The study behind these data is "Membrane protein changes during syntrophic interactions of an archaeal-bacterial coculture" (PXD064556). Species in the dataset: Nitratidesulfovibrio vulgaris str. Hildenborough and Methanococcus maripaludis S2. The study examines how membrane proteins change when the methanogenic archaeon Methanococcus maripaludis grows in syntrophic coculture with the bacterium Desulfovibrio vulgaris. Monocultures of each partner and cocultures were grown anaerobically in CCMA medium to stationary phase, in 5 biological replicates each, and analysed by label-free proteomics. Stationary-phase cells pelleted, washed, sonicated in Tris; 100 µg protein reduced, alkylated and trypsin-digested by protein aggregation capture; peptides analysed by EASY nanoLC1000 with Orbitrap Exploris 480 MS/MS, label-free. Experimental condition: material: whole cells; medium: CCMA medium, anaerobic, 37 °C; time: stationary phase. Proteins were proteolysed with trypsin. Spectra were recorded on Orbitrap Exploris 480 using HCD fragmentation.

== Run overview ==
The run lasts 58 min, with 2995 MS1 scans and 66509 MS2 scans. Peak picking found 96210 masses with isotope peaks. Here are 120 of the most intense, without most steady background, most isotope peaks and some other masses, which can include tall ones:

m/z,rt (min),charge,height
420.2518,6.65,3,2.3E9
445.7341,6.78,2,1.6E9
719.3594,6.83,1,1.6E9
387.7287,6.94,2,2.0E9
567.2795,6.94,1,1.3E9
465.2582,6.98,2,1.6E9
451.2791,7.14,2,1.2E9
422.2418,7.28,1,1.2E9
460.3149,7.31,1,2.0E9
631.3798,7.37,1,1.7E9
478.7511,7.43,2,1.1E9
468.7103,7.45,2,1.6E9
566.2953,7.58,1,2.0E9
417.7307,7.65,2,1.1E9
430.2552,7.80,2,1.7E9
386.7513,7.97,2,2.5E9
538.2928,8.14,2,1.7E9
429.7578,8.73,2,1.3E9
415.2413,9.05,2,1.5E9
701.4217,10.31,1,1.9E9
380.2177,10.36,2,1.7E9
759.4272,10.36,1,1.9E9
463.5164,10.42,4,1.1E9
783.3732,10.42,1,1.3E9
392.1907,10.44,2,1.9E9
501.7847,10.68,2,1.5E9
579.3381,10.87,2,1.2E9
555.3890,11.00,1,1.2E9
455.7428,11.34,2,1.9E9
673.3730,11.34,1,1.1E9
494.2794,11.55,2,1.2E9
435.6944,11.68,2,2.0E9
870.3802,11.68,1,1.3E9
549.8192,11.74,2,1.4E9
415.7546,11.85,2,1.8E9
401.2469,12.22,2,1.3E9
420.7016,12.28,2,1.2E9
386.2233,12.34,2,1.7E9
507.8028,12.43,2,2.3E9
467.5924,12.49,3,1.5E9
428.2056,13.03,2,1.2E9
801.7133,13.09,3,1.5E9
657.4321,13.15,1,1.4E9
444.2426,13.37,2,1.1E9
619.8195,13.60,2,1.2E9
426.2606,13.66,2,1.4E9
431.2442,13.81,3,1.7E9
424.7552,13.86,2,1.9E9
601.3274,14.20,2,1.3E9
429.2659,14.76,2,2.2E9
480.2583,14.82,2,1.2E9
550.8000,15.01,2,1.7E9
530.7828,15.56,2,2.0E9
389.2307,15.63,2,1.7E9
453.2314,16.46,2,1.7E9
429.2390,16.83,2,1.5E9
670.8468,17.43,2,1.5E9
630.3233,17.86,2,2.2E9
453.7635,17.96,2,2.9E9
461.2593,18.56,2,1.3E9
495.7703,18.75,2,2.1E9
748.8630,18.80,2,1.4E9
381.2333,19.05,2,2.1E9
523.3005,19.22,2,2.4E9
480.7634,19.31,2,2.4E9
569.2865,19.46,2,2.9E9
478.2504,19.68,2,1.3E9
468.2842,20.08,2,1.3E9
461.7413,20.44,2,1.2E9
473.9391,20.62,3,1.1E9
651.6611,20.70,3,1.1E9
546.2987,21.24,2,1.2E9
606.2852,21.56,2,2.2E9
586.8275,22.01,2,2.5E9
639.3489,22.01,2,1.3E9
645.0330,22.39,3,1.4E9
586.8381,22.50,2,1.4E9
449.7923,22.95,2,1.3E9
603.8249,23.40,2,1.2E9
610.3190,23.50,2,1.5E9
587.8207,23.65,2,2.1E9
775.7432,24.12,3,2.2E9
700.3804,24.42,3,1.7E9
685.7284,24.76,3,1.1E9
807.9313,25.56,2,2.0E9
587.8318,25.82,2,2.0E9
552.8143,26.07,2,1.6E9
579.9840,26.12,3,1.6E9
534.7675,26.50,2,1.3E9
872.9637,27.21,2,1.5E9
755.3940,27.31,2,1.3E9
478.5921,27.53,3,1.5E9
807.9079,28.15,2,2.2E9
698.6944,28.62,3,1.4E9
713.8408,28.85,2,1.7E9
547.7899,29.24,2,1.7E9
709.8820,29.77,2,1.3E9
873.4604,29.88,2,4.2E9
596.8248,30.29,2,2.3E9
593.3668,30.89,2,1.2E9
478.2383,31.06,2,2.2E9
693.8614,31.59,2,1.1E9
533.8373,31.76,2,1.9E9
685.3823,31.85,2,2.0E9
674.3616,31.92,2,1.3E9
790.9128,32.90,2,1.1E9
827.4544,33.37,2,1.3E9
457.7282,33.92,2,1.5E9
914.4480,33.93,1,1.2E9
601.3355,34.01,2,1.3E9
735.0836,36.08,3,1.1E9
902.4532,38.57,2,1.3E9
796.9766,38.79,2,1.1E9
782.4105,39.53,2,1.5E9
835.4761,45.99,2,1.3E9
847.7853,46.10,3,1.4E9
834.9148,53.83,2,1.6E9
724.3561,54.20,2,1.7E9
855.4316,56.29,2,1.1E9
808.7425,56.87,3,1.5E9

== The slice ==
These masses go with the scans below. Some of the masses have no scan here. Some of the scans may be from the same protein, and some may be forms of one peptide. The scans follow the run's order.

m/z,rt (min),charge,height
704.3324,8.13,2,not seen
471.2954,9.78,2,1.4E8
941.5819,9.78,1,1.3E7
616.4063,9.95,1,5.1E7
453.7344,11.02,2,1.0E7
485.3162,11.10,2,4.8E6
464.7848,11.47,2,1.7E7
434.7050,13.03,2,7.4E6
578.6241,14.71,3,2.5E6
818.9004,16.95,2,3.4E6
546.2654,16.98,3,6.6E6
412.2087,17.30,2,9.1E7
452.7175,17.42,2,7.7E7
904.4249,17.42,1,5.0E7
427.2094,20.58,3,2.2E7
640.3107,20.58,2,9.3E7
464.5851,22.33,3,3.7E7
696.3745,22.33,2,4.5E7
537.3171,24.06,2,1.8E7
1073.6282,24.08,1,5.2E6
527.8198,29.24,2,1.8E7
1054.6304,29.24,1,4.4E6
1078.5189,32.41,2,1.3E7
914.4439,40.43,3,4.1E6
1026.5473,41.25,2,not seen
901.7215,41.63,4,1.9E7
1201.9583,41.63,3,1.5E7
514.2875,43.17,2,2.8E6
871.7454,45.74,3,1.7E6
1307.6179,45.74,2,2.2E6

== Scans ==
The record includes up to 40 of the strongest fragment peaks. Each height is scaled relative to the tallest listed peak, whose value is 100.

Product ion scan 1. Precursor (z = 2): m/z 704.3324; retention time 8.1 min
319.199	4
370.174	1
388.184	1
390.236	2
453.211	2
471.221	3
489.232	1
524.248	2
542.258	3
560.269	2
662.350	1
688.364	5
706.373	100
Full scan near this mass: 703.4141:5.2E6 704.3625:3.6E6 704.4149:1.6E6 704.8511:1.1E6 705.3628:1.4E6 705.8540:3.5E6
Interpreted peaks: none made
Peptide call: not identified

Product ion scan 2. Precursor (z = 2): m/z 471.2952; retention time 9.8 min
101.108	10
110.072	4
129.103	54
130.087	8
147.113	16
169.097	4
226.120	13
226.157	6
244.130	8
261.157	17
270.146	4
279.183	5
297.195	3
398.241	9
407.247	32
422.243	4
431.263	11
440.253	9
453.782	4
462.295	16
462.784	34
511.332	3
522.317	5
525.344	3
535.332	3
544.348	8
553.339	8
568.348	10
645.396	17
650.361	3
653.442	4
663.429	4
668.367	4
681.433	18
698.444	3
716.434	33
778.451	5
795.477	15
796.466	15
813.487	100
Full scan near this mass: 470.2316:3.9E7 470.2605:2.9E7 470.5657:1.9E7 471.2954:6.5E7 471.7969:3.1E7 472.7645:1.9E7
Interpreted peaks: 813.487 = y8; 129.103 = y1-H2O; 462.784 = precursor-NH3^2; 716.434 = y7; 407.247 = y8^2; 681.433 = b7; 261.157 = y2; 645.396 = y6; 147.113 = y1; 796.466 = y8-NH3; 795.477 = b8; 431.263 = y4; 101.108 = a1; 568.348 = b6; 398.241 = b4; 440.253 = int(PATLG); 544.348 = y5; 130.087 = y1-NH3; 553.339 = int(PATLGI); 244.130 = y2-NH3; 226.157 = b2; 279.183 = b3-H2O; 778.451 = b8-NH3; 169.097 = int(PA); 270.146 = int(PAT); 653.442 = a7; 297.195 = b3; 511.332 = b5
Peptide call: KPATLGINK
Certainty: 99%
Alternatives: n/a
Protein: Large ribosomal subunit protein eL15 (rpl15e, P61370, Methanococcus maripaludis)

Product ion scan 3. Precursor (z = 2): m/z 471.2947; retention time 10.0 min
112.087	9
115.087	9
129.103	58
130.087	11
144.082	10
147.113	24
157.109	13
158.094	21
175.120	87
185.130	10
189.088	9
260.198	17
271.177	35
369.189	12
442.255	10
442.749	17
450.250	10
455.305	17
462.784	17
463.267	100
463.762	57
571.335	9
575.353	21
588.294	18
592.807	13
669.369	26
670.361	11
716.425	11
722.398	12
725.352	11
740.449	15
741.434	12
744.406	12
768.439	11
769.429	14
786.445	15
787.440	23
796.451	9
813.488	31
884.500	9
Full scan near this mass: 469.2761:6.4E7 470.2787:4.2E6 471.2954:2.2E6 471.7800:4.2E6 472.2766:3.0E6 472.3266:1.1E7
Same precursor as scan 2 and at about the same time. Recurring here: that scan's y1, y7 and y8.
Interpreted peaks: 129.103 = y1-H2O; 813.488 = y8; 147.113 = y1; 462.784 = precursor-NH3^2; 716.425 = y7; 130.087 = y1-NH3; 796.451 = y8-NH3
Peptide call: KPATLGINK
Certainty: 90%
Alternatives: n/a
Protein: Large ribosomal subunit protein eL15 (rpl15e, P61370, Methanococcus maripaludis)

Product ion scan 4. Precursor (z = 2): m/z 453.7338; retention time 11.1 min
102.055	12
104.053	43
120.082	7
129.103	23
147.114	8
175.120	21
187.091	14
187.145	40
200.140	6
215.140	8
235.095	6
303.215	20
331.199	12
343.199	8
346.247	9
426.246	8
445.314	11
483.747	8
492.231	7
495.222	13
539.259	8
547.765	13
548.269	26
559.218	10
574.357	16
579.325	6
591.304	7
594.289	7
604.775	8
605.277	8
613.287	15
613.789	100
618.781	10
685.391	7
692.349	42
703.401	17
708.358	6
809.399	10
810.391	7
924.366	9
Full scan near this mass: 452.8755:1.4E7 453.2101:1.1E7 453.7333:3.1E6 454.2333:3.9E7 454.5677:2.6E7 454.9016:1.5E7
Interpreted peaks: 129.103 = y1-H2O; 331.199 = y3; 809.399 = y7; 147.114 = y1; 708.358 = y6
Peptide call: PTYVDPSK
Certainty: 90%
Alternatives: n/a
Protein: Adenylylsulphate reductase, beta subunit (aprB, Q72DT3, Nitratidesulfovibrio vulgaris)
Probable second peptide in the scan: M[Oxidation]GPEQVEEVAKK (3+, m/z 454.23): 346.247 = y3; 445.314 = y4; 559.218 = b5; 574.357 = y5; 703.401 = y6

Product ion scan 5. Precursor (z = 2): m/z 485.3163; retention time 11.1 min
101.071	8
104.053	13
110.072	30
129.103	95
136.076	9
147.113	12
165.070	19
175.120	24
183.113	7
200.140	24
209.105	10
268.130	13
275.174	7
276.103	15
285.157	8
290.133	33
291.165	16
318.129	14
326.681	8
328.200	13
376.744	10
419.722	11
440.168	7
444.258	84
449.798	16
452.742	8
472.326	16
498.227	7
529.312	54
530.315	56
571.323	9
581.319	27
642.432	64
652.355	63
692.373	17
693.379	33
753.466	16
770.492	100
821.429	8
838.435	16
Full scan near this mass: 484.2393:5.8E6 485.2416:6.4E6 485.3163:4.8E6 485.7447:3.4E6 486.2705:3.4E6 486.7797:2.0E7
Interpreted peaks: 770.492 = y7; 642.432 = y6; 200.140 = b2; 175.120 = y1; 449.798 = y8^2; 753.466 = y7-NH3; 472.326 = y4; 328.200 = b3; 101.071 = Q immonium; 183.113 = b2-NH3
Peptide call: AKQGIVVVR
Certainty: 99%
Alternatives: n/a
Protein: Large ribosomal subunit protein eL15 (rpl15e, P61370, Methanococcus maripaludis)
Probable second peptide in the scan: MWAHPATR (2+, m/z 485.24): 318.129 = b2; 444.258 = y4; 581.319 = y5; 652.355 = y6; 838.435 = y7

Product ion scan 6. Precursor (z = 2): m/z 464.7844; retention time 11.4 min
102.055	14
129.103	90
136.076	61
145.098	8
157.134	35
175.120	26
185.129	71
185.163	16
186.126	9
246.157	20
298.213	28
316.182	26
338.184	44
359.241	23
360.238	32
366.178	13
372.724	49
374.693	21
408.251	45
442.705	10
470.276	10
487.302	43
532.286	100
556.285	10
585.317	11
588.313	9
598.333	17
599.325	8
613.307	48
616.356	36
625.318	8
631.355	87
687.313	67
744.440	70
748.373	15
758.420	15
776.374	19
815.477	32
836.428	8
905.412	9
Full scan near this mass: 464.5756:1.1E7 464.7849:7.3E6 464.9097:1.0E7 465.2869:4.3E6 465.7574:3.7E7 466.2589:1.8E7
Interpreted peaks: 532.286 = y5; 631.355 = y6; 185.129 = b2; 744.440 = y7; 372.724 = y7^2; 157.134 = a2; 360.238 = y3; 815.477 = y8; 298.213 = b3; 316.182 = y6^2; 175.120 = y1; 186.126 = int(KG)
Peptide call: IALVGDKGR
Certainty: 99%
Alternatives: n/a
Protein: Prephenate dehydrogenase (DVU_0464, Q72EV4, Nitratidesulfovibrio vulgaris)
Probable second peptide in the scan: AAREQGYEQIAR (3+, m/z 464.57): 246.157 = y2; 359.241 = y3; 487.302 = y4; 556.285 = b5; 613.307 = b6; 776.374 = b7; 836.428 = y7; 905.412 = b8

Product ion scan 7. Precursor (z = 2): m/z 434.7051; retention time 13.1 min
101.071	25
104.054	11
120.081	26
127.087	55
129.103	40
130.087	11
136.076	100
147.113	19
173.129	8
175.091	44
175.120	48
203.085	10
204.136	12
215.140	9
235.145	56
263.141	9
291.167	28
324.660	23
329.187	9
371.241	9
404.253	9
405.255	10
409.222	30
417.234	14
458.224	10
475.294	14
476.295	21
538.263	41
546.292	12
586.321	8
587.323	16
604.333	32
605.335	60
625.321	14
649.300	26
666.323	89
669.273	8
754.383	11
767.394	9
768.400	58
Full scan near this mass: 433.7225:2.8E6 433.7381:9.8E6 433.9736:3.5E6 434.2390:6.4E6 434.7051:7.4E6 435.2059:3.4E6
Interpreted peaks: 666.323 = y5; 175.120 = y1; 175.091 = a2; 538.263 = y4; 409.222 = y3; 649.300 = y5-NH3; 120.081 = F immonium; 101.071 = Q immonium; 324.660 = y5-H2O^2; 104.054 = M immonium; 203.085 = b2
Peptide call: AMQESFR
Certainty: 99%
Alternatives: n/a
Protein: Uncharacterized protein (DVU_1683, Q72BF3, Nitratidesulfovibrio vulgaris)
Probable second peptide in the scan: VYEALSGK (2+, m/z 433.74): 147.113 = y1; 204.136 = y2; 263.141 = b2; 291.167 = y3; 404.253 = y4; 604.333 = y6; 767.394 = y7

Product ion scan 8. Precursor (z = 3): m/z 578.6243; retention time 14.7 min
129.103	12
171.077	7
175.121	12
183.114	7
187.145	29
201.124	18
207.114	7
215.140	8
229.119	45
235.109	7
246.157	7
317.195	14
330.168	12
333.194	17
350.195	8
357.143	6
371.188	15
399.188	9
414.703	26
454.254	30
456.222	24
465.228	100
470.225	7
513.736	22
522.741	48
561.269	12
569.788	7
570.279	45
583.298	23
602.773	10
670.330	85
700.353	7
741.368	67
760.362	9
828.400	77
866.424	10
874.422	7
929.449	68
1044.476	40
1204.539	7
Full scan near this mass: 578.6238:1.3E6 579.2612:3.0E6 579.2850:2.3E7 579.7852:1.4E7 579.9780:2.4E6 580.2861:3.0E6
Interpreted peaks: 187.145 = a2; 175.121 = y1; 330.168 = y5^2; 602.773 = y11^2; 215.140 = b2; 1204.539 = y11; 874.422 = y8
Peptide call: TITTISNEGGTSHYPR
Certainty: 90%
Alternatives: n/a
Protein: Uncharacterized protein (DVU_1683, Q72BF3, Nitratidesulfovibrio vulgaris)

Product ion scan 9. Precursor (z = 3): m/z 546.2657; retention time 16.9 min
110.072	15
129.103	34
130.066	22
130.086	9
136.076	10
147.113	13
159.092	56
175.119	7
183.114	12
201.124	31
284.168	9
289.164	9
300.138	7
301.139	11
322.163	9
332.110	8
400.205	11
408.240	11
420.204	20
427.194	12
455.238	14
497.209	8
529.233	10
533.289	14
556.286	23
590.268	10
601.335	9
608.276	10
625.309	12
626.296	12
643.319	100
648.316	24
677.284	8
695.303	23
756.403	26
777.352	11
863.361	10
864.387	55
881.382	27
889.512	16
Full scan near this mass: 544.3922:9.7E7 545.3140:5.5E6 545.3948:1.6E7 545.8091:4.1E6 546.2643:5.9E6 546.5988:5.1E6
Interpreted peaks: 643.319 = y6; 159.092 = W immonium; 129.103 = y1-H2O; 201.124 = int(LS); 881.382 = b7; 756.403 = y7; 556.286 = y5; 695.303 = b6; 110.072 = H immonium; 455.238 = y4; 147.113 = y1; 626.296 = y6-NH3; 625.309 = y6-H2O; 183.114 = int(LS-H2O); 427.194 = b4-H2O; 136.076 = Y immonium; 608.276 = b5; 322.163 = y6^2; 130.086 = y1-NH3
Peptide call: NDKSYSWLSTGNHK
Certainty: 99%
Alternatives: n/a
Protein: Large ribosomal subunit protein eL15 (rpl15e, P61370, Methanococcus maripaludis)

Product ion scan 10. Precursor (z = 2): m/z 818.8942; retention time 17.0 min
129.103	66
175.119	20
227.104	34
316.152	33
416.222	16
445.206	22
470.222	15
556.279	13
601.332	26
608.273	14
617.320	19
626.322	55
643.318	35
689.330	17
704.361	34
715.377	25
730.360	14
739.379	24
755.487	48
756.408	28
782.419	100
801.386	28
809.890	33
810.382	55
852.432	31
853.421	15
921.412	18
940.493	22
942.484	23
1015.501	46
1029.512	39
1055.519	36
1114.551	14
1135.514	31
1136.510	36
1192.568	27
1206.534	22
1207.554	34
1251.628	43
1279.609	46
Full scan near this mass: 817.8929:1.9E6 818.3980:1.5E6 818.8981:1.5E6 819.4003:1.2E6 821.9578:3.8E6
The same neutral mass as scan 9, at another charge and at about the same time. Shared peaks include that scan's b5, y5, y6 and y7.
Interpreted peaks: 129.103 = y1-H2O; 810.382 = precursor-NH3^2; 1279.609 = y11; 1029.512 = y9; 643.318 = y6; 704.361 = y12^2; 809.890 = precursor-H2O^2; 756.408 = y7; 1192.568 = y10; 739.379 = y7-NH3; 942.484 = y8; 445.206 = b4; 608.273 = b5; 556.279 = y5
Peptide call: NDKSYSWLSTGNHK
Certainty: 99%
Alternatives: n/a
Protein: Large ribosomal subunit protein eL15 (rpl15e, P61370, Methanococcus maripaludis)

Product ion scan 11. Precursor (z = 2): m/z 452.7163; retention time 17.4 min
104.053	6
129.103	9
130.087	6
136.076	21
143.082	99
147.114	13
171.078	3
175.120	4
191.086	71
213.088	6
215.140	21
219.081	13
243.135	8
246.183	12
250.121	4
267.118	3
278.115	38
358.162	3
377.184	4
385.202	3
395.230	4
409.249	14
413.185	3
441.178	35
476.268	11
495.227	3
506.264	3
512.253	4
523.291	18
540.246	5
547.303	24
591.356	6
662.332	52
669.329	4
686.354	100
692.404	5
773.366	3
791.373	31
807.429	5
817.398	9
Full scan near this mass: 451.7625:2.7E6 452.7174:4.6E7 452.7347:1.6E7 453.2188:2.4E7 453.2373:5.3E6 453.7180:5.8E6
Interpreted peaks: 686.354 = y5; 191.086 = a2; 278.115 = int(YN); 441.178 = int(YNY); 136.076 = Y immonium; 523.291 = y4; 409.249 = y3; 219.081 = b2; 147.114 = y1; 246.183 = y2; 817.398 = y6; 129.103 = y1-H2O; 104.053 = M immonium; 130.087 = y1-NH3; 540.246 = int(YNYV); 377.184 = int(NYV); 250.121 = int(YN-CO); 669.329 = y5-NH3; 506.264 = y4-NH3
Peptide call: SMYNYVK
Certainty: 99%
Alternatives: n/a
Protein: Large ribosomal subunit protein eL15 (rpl15e, P61370, Methanococcus maripaludis)
Probable second peptide in the scan: IEDAGLMR (2+, m/z 452.73): 175.120 = y1; 243.135 = b2; 358.162 = b3; 476.268 = y4; 547.303 = y5; 662.332 = y6; 791.373 = y7

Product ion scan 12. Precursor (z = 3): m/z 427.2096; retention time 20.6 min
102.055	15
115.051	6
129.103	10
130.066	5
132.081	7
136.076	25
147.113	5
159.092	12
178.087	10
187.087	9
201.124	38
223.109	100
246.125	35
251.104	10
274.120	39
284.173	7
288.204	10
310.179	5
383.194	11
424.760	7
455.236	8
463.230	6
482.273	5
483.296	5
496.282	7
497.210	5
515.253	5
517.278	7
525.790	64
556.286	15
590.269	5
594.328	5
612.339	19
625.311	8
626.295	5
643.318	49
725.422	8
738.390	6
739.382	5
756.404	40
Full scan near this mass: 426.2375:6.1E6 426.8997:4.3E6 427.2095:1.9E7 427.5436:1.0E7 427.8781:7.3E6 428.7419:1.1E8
Relative to scan 10, this peptide measures about 357.17 Da lighter. Shared peaks include that scan's y5, y6 and y7. Shifted by that mass: scan 10's b5 to 251.104 (b2 here).
Interpreted peaks: 223.109 = a2; 643.318 = y6; 756.404 = y7; 274.120 = int(SW); 201.124 = int(LS); 246.125 = int(SW-CO); 136.076 = Y immonium; 556.286 = y5; 159.092 = W immonium; 129.103 = y1-H2O; 251.104 = b2; 625.311 = y6-H2O; 455.236 = y4; 284.173 = y2; 738.390 = y7-H2O; 463.230 = y8-NH3^2; 739.382 = y7-NH3; 626.295 = y6-NH3; 147.113 = y1
Peptide call: SYSWLSTGNHK
Certainty: 99%
Alternatives: n/a
Protein: Large ribosomal subunit protein eL15 (rpl15e, P61370, Methanococcus maripaludis)

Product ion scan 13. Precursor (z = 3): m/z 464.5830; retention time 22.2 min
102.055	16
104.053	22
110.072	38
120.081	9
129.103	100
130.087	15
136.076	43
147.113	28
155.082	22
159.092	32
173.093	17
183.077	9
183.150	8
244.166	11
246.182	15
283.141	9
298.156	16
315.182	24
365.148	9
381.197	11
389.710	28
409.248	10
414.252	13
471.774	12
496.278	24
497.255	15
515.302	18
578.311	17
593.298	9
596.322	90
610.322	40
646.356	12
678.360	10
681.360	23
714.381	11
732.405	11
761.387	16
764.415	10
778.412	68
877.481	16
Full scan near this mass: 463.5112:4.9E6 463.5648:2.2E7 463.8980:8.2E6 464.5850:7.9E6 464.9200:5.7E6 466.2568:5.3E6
Interpreted peaks: 129.103 = y1-H2O; 778.412 = y7; 136.076 = Y immonium; 610.322 = y5; 159.092 = W immonium; 389.710 = y7^2; 147.113 = y1; 315.182 = int(WK); 496.278 = y4; 681.360 = y6; 173.093 = a2; 877.481 = y8; 761.387 = y7-NH3; 102.055 = a1; 497.255 = b4-H2O; 246.182 = y2; 130.087 = y1-NH3; 414.252 = int(WKV); 381.197 = y7-NH3^2; 764.415 = b7-H2O; 409.248 = y3; 593.298 = y5-NH3; 283.141 = int(PAN); 183.077 = b2-H2O; 365.148 = int(NSY)
Peptide call: EAWKVPANSYVK
Certainty: 99%
Alternatives: n/a
Protein: Large ribosomal subunit protein eL15 (rpl15e, P61370, Methanococcus maripaludis)

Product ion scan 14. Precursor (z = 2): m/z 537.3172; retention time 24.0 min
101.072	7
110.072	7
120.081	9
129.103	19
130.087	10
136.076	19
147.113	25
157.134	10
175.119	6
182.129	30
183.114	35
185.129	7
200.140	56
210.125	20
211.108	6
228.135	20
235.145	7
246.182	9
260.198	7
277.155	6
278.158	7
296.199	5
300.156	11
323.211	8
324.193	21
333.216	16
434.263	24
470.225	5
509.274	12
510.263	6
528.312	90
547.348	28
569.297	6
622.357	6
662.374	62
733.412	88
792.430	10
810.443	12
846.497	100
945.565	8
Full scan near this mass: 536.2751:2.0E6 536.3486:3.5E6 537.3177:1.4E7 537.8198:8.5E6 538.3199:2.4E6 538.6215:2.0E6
Interpreted peaks: 846.497 = y8; 528.312 = precursor-H2O^2; 733.412 = y7; 662.374 = y6; 200.140 = a2; 547.348 = y5; 147.113 = y1; 434.263 = y4; 324.193 = b3-NH3; 210.125 = b2-H2O; 228.135 = b2; 129.103 = y1-H2O; 333.216 = y3; 509.274 = b5-H2O; 810.443 = b8-H2O; 300.156 = int(LAD); 157.134 = int(LA-CO); 130.087 = y1-NH3; 246.182 = y2; 945.565 = y9; 323.211 = b3-H2O; 185.129 = int(LA); 101.072 = a1; 211.108 = b2-NH3; 622.357 = b6-H2O; 510.263 = b5-NH3
Peptide call: QVLADITSVK
Certainty: 99%
Alternatives: n/a
Protein: Prephenate dehydrogenase (DVU_0464, Q72EV4, Nitratidesulfovibrio vulgaris)

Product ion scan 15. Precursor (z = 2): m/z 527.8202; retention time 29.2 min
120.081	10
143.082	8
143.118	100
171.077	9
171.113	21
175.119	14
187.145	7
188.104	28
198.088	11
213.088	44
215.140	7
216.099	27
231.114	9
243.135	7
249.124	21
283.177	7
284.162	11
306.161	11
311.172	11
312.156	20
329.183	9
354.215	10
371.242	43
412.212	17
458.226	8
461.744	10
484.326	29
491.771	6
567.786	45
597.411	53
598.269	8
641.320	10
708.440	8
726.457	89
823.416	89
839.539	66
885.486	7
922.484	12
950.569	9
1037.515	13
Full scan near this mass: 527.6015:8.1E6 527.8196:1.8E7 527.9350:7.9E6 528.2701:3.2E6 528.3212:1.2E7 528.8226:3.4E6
Interpreted peaks: 726.457 = y6; 839.539 = y7; 597.411 = y5; 371.242 = y3; 484.326 = y4; 188.104 = a2; 216.099 = b2; 312.156 = b3-NH3; 175.119 = y1; 311.172 = b3-H2O; 198.088 = b2-H2O; 354.215 = y3-NH3; 329.183 = b3; 708.440 = y6-H2O; 458.226 = b4; 243.135 = int(LE); 187.145 = int(TL-CO); 215.140 = int(TL)
Peptide call: NTLELIPVR
Certainty: 99%
Alternatives: n/a
Protein: Ion-translocating oxidoreductase complex subunit B (rnfB, Q727Q8, Nitratidesulfovibrio vulgaris)
Probable second peptide in the scan: GIEFPDVPKYEMR (3+, m/z 527.60): 171.113 = b2; 306.161 = y2; 598.269 = y4; 823.416 = y6; 922.484 = y7; 1037.515 = y8

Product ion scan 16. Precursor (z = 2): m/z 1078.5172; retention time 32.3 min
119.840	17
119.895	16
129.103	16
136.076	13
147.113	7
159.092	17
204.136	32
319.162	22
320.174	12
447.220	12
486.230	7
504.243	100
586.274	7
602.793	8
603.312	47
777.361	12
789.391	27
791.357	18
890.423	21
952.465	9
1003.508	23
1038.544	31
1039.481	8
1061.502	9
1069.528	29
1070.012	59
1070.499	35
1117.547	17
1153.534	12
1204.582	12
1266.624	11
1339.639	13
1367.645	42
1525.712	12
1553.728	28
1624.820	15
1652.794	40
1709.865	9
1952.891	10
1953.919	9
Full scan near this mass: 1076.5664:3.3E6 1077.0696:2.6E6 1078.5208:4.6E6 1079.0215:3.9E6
Interpreted peaks: 504.243 = y5; 1070.012 = precursor-NH3^2; 603.312 = y6; 1367.645 = b11; 1652.794 = b13; 204.136 = y2; 1069.528 = precursor-H2O^2; 1553.728 = b12; 789.391 = y7; 1003.508 = b8; 319.162 = y3; 890.423 = b7; 791.357 = b6; 159.092 = W immonium; 1117.547 = b9; 129.103 = y1-H2O; 136.076 = Y immonium; 1153.534 = y10; 320.174 = b2; 777.361 = b12^2; 1204.582 = b10; 447.220 = y4; 1266.624 = y11; 1952.891 = b16; 952.465 = y8; 1039.481 = y9; 602.793 = b10^2; 486.230 = y5-H2O; 147.113 = y1
Peptide call: RYPNMEVLNSYWVGQDGK
Certainty: 99%
Alternatives: n/a
Protein: Large ribosomal subunit protein eL15 (rpl15e, P61370, Methanococcus maripaludis)

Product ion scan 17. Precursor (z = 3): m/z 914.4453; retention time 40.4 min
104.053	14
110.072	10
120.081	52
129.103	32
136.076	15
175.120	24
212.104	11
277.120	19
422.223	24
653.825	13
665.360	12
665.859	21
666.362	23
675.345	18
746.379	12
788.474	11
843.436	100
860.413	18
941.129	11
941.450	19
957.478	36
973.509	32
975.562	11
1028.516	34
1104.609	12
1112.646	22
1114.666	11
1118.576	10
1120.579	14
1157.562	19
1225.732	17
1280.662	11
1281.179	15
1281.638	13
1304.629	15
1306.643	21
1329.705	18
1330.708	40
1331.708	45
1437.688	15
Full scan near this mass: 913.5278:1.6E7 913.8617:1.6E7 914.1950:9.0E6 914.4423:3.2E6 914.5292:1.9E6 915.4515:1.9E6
Interpreted peaks: 843.436 = y8; 120.081 = F immonium; 957.478 = y9; 1028.516 = y10; 973.509 = b9; 422.223 = y8^2; 175.120 = y1; 1306.643 = b12; 277.120 = int(FE); 1157.562 = y11; 941.450 = y17^2; 675.345 = y6; 1437.688 = b13; 1304.629 = y12; 1120.579 = b10; 104.053 = M immonium; 653.825 = b12^2; 746.379 = y7; 212.104 = int(NP)
Peptide call: KMLTEDAALFEGMFEANPASQDAVR
Certainty: 99%
Alternatives: n/a
Protein: Prephenate dehydrogenase (DVU_0464, Q72EV4, Nitratidesulfovibrio vulgaris)

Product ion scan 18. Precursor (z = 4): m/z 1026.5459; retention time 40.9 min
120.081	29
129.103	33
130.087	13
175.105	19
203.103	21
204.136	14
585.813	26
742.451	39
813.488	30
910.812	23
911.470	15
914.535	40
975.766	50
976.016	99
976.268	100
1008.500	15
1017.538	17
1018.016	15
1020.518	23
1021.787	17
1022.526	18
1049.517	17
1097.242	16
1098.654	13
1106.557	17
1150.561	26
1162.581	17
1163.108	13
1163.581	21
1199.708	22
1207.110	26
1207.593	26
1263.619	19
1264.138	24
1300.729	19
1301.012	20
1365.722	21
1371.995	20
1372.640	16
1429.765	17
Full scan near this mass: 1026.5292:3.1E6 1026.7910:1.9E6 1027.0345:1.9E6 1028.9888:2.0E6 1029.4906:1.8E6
Interpreted peaks: 976.268 = y37^4 M+2; 976.016 = y37^4 M+1; 975.766 = y37^4; 914.535 = y9; 742.451 = y7; 129.103 = y1-H2O; 813.488 = y8; 120.081 = F immonium; 1207.110 = b23^2; 1150.561 = b22^2; 910.812 = y26^3; 1199.708 = y12; 203.103 = b2; 1365.722 = y26^2; 1263.619 = b24^2; 175.105 = a2; 1021.787 = precursor-H2O^4; 1429.765 = y14; 1097.242 = b31^3; 911.470 = b9; 204.136 = y2; 1098.654 = y11; 130.087 = y1-NH3
Peptide call: TTPEGSIKPFEGKPEAGDLESELLFTETALTAPKEALGK at M+1
Certainty: 90%
Alternatives: n/a
Protein: Adenylylsulphate reductase, beta subunit (aprB, Q72DT3, Nitratidesulfovibrio vulgaris)

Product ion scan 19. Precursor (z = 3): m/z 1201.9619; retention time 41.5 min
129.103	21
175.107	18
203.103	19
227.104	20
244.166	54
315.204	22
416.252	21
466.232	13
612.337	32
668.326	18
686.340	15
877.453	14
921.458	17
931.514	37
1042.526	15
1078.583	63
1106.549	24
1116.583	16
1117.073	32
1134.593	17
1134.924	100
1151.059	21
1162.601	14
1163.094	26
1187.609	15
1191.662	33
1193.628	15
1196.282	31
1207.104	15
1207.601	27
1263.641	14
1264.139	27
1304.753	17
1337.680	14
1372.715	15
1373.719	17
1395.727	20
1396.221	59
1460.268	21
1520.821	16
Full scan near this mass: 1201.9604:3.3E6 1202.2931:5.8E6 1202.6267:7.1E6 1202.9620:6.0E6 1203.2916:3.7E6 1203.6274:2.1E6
Interpreted peaks: 1078.583 = y10; 1396.221 = y26^2 M+1; 244.166 = y2; 931.514 = y9; 1191.662 = y11; 612.337 = int(PEGSIK); 1196.282 = precursor-NH3^3; 1264.139 = b24^2 M+1; 1207.601 = b23^2 M+1; 315.204 = y3; 129.103 = y1-H2O; 416.252 = y4; 1395.727 = y26^2; 227.104 = int(PE); 203.103 = b2; 175.107 = a2; 668.326 = b7-H2O; 921.458 = b18^2; 1373.719 = b13 M+1; 1304.753 = y12; 1134.593 = y32^3; 1116.583 = y21^2; 1520.821 = y14; 1372.715 = b13; 1207.104 = b23^2; 686.340 = b7; 1042.526 = b20^2; 1187.609 = b11; 1263.641 = b24^2
Peptide call: TTPEGSIKPFEGKPEAGDLESELLFTETALTAPK
Certainty: 90%
Alternatives: n/a
Protein: Adenylylsulphate reductase, beta subunit (aprB, Q72DT3, Nitratidesulfovibrio vulgaris)

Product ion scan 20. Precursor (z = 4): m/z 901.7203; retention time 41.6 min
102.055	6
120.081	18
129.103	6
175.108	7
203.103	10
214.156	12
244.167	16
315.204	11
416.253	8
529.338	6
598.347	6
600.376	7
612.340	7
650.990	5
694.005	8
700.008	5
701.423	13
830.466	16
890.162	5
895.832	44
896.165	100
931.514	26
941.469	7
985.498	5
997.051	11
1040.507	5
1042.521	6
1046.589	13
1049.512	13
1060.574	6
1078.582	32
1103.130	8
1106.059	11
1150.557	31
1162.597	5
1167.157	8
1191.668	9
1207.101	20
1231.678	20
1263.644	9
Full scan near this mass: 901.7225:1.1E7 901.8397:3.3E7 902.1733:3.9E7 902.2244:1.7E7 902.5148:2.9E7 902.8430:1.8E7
The same neutral mass as scan 19, in a different charge state and at about the same time. Recurring here: scan 19's b23^2, b24^2, y2, y3, y4, y9, y10 and y11.
Interpreted peaks: 1078.582 = y10; 1150.557 = b22^2; 931.514 = y9; 1207.101 = b23^2; 120.081 = F immonium; 244.167 = y2; 830.466 = y8; 701.423 = y7; 315.204 = y3; 203.103 = b2; 1191.668 = y11; 1263.644 = b24^2; 416.253 = y4; 600.376 = y6; 175.108 = a2; 612.340 = int(PEGSIK); 129.103 = y1-H2O; 102.055 = E immonium; 1042.521 = b20^2; 529.338 = y5; 1060.574 = y10-H2O
Peptide call: TTPEGSIKPFEGKPEAGDLESELLFTETALTAPK
Certainty: 90%
Alternatives: n/a
Protein: Adenylylsulphate reductase, beta subunit (aprB, Q72DT3, Nitratidesulfovibrio vulgaris)

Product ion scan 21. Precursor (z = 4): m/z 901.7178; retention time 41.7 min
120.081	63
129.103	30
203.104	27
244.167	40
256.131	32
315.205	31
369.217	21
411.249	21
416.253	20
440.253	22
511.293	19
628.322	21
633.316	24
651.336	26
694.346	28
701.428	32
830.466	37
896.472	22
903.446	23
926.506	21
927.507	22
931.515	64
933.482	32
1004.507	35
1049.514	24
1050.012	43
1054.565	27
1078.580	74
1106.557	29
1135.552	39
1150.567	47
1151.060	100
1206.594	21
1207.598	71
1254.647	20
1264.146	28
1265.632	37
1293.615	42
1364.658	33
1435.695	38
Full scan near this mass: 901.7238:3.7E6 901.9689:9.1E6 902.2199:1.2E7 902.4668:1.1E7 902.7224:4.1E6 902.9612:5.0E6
The same precursor as scan 20 and at about the same time. The peaks in common include that scan's b22^2, y2, y3, y4, y7, y8, y9 and y10.
Interpreted peaks: 1151.060 = b22^2 M+1; 1078.580 = y10; 931.515 = y9; 120.081 = F immonium; 1150.567 = b22^2; 244.167 = y2; 830.466 = y8; 701.428 = y7; 315.205 = y3; 129.103 = y1-H2O; 203.104 = b2; 1254.647 = b24-H2O^2; 416.253 = y4
Peptide call: TTPEGSIKPFEGKPEAGDLESELLFTETALTAPK
Certainty: 90%
Alternatives: n/a
Protein: Adenylylsulphate reductase, beta subunit (aprB, Q72DT3, Nitratidesulfovibrio vulgaris)
Probable second peptide in the scan: SPAIAASAMATVDELSGGR (2+, m/z 902.44): 256.131 = b3; 369.217 = b4; 440.253 = b5; 511.293 = b6; 1004.507 = y10; 1135.552 = y11; 1293.615 = y13; 1364.658 = y14; 1435.695 = y15

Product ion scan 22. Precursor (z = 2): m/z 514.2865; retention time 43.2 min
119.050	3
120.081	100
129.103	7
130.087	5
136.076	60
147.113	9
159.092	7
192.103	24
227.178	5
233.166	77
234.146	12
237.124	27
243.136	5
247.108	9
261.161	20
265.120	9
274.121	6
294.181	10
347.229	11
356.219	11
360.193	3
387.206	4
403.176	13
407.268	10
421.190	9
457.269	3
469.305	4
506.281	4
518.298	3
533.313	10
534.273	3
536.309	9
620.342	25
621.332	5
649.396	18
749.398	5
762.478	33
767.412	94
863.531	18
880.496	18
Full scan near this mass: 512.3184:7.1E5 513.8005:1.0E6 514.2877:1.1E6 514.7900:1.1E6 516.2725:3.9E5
Interpreted peaks: 120.081 = F immonium; 767.412 = y6; 233.166 = a2; 620.342 = y5; 261.161 = b2; 880.496 = y7; 403.176 = int(FSW-H2O); 234.146 = y2; 347.229 = y3; 533.313 = y4; 421.190 = int(FSW); 147.113 = y1; 159.092 = W immonium; 129.103 = y1-H2O; 274.121 = int(SW); 130.087 = y1-NH3; 749.398 = y6-H2O; 387.206 = int(SWL); 534.273 = int(LFSW)
Peptide call: FLFSWLSK
Certainty: 99%
Alternatives: n/a
Protein: Uncharacterized protein (DVU_1683, Q72BF3, Nitratidesulfovibrio vulgaris)

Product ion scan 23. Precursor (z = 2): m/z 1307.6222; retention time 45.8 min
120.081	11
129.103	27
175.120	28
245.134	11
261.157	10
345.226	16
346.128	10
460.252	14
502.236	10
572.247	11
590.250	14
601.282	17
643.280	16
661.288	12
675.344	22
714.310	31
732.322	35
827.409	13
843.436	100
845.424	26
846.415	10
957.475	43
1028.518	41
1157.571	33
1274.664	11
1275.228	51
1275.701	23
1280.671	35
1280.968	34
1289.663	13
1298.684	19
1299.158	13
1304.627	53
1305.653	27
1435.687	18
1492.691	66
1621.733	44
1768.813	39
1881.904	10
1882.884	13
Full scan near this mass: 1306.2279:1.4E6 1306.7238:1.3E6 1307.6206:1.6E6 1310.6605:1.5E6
Interpreted peaks: 843.436 = y8; 1492.691 = y14; 1304.627 = y12; 1621.733 = y15; 957.475 = y9; 1028.518 = y10; 1768.813 = y16; 732.322 = b7; 1157.571 = y11; 714.310 = b7-H2O; 175.120 = y1; 675.344 = y6; 1435.687 = y13; 643.280 = b6-H2O; 345.226 = y3; 590.250 = b5; 460.252 = y4; 827.409 = b8-H2O; 661.288 = b6; 120.081 = F immonium; 245.134 = b2; 572.247 = b5-H2O; 1881.904 = y17; 346.128 = int(TED)
Peptide call: MLTEDAALFEGMFEANPASQDAVR at M+1
Certainty: 99%
Alternatives: n/a
Protein: Prephenate dehydrogenase (DVU_0464, Q72EV4, Nitratidesulfovibrio vulgaris)

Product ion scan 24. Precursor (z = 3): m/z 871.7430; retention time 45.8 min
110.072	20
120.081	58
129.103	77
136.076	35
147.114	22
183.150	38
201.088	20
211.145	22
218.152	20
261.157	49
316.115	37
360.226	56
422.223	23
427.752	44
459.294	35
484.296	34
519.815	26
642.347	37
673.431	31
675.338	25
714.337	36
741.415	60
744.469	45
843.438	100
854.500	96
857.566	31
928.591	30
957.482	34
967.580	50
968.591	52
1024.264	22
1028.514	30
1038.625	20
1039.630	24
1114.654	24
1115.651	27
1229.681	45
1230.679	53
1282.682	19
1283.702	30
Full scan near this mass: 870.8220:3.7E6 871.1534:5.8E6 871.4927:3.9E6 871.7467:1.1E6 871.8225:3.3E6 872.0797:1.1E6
Against scan 17, the neutral mass is about 128.11 Da lighter. The peaks in common include scan 17's y8, y8^2, y9 and y10.
Interpreted peaks: 843.438 = y8; 120.081 = F immonium; 957.482 = y9; 1028.514 = y10; 422.223 = y8^2
Peptide call: MLTEDAALFEGMFEANPASQDAVR
Certainty: 60%
Alternatives: n/a
Protein: Prephenate dehydrogenase (DVU_0464, Q72EV4, Nitratidesulfovibrio vulgaris), if the peptide is right
Probable second peptide in the scan: M[Oxidation]QRPLVIIAEDVDGEALATLVVNK (3+, m/z 870.82): 147.114 = y1; 261.157 = y2; 360.226 = y3; 459.294 = y4; 642.347 = b5; 673.431 = y6; 741.415 = b6; 744.469 = y7; 854.500 = b7; 928.591 = y9; 967.580 = b8; 1038.625 = b9; 1114.654 = y11; 1229.681 = y12

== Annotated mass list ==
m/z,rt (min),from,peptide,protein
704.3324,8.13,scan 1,no label,-
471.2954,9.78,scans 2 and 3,KPATLGINK,rpl15e
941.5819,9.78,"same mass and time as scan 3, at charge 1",KPATLGINK,rpl15e
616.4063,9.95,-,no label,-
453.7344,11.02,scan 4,PTYVDPSK,aprB
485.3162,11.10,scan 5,AKQGIVVVR,rpl15e
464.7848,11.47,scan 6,IALVGDKGR,Prephenate dehydrogenase (Q72EV4)
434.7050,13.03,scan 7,AMQESFR,Uncharacterized protein (Q72BF3)
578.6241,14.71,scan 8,TITTISNEGGTSHYPR,Uncharacterized protein (Q72BF3)
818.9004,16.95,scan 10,NDKSYSWLSTGNHK,rpl15e
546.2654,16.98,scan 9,NDKSYSWLSTGNHK,rpl15e
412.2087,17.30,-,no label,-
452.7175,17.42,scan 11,SMYNYVK,rpl15e
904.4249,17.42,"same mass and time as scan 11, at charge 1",SMYNYVK,rpl15e
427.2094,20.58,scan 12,SYSWLSTGNHK,rpl15e
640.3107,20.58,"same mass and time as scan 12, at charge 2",SYSWLSTGNHK,rpl15e
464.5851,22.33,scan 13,EAWKVPANSYVK,rpl15e
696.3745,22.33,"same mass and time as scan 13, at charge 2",EAWKVPANSYVK,rpl15e
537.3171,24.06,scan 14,QVLADITSVK,Prephenate dehydrogenase (Q72EV4)
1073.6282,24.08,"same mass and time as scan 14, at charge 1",QVLADITSVK,Prephenate dehydrogenase (Q72EV4)
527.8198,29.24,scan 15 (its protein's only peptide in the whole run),NTLELIPVR,rnfB (rests on one peptide)
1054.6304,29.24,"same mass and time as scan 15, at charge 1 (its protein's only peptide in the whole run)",NTLELIPVR,rnfB (rests on one peptide)
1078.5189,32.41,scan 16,RYPNMEVLNSYWVGQDGK,rpl15e
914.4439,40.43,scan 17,KMLTEDAALFEGMFEANPASQDAVR,Prephenate dehydrogenase (Q72EV4)
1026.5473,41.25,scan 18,TTPEGSIKPFEGKPEAGDLESELLFTETALTAPKEALGK at M+1,aprB
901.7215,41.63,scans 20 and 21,TTPEGSIKPFEGKPEAGDLESELLFTETALTAPK,aprB
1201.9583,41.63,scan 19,TTPEGSIKPFEGKPEAGDLESELLFTETALTAPK,aprB
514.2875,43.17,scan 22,FLFSWLSK,Uncharacterized protein (Q72BF3)
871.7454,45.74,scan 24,MLTEDAALFEGMFEANPASQDAVR (uncertain),"Prephenate dehydrogenase (Q72EV4), if the peptide is right"
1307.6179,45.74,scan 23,MLTEDAALFEGMFEANPASQDAVR at M+1,Prephenate dehydrogenase (Q72EV4)

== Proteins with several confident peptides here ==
- Scans 2, 3, 5, 9, 10, 11, 12, 13 and 16: 7 peptides of Large ribosomal subunit protein eL15 (rpl15e, P61370, Methanococcus maripaludis). These scans cover residues 2-20, 55-63, 81-89, 107-124 and 142-155 of its 194 residues.
- Scans 4, 18, 19, 20 and 21: 3 peptides of Adenylylsulphate reductase, beta subunit (aprB, Q72DT3, Nitratidesulfovibrio vulgaris). These scans cover residues 2-9 and 106-144 of its 167 residues.
- Scans 6, 14, 17 and 23: 4 peptides of Prephenate dehydrogenase (DVU_0464, Q72EV4, Nitratidesulfovibrio vulgaris). These scans cover residues 3-11, 73-82 and 195-219 of its 255 residues. Scan 24 may belong here too.
- Scans 7, 8 and 22: 3 peptides of Uncharacterized protein (DVU_1683, Q72BF3, Nitratidesulfovibrio vulgaris). These scans cover residues 139-145, 270-285 and 405-412 of its 578 residues.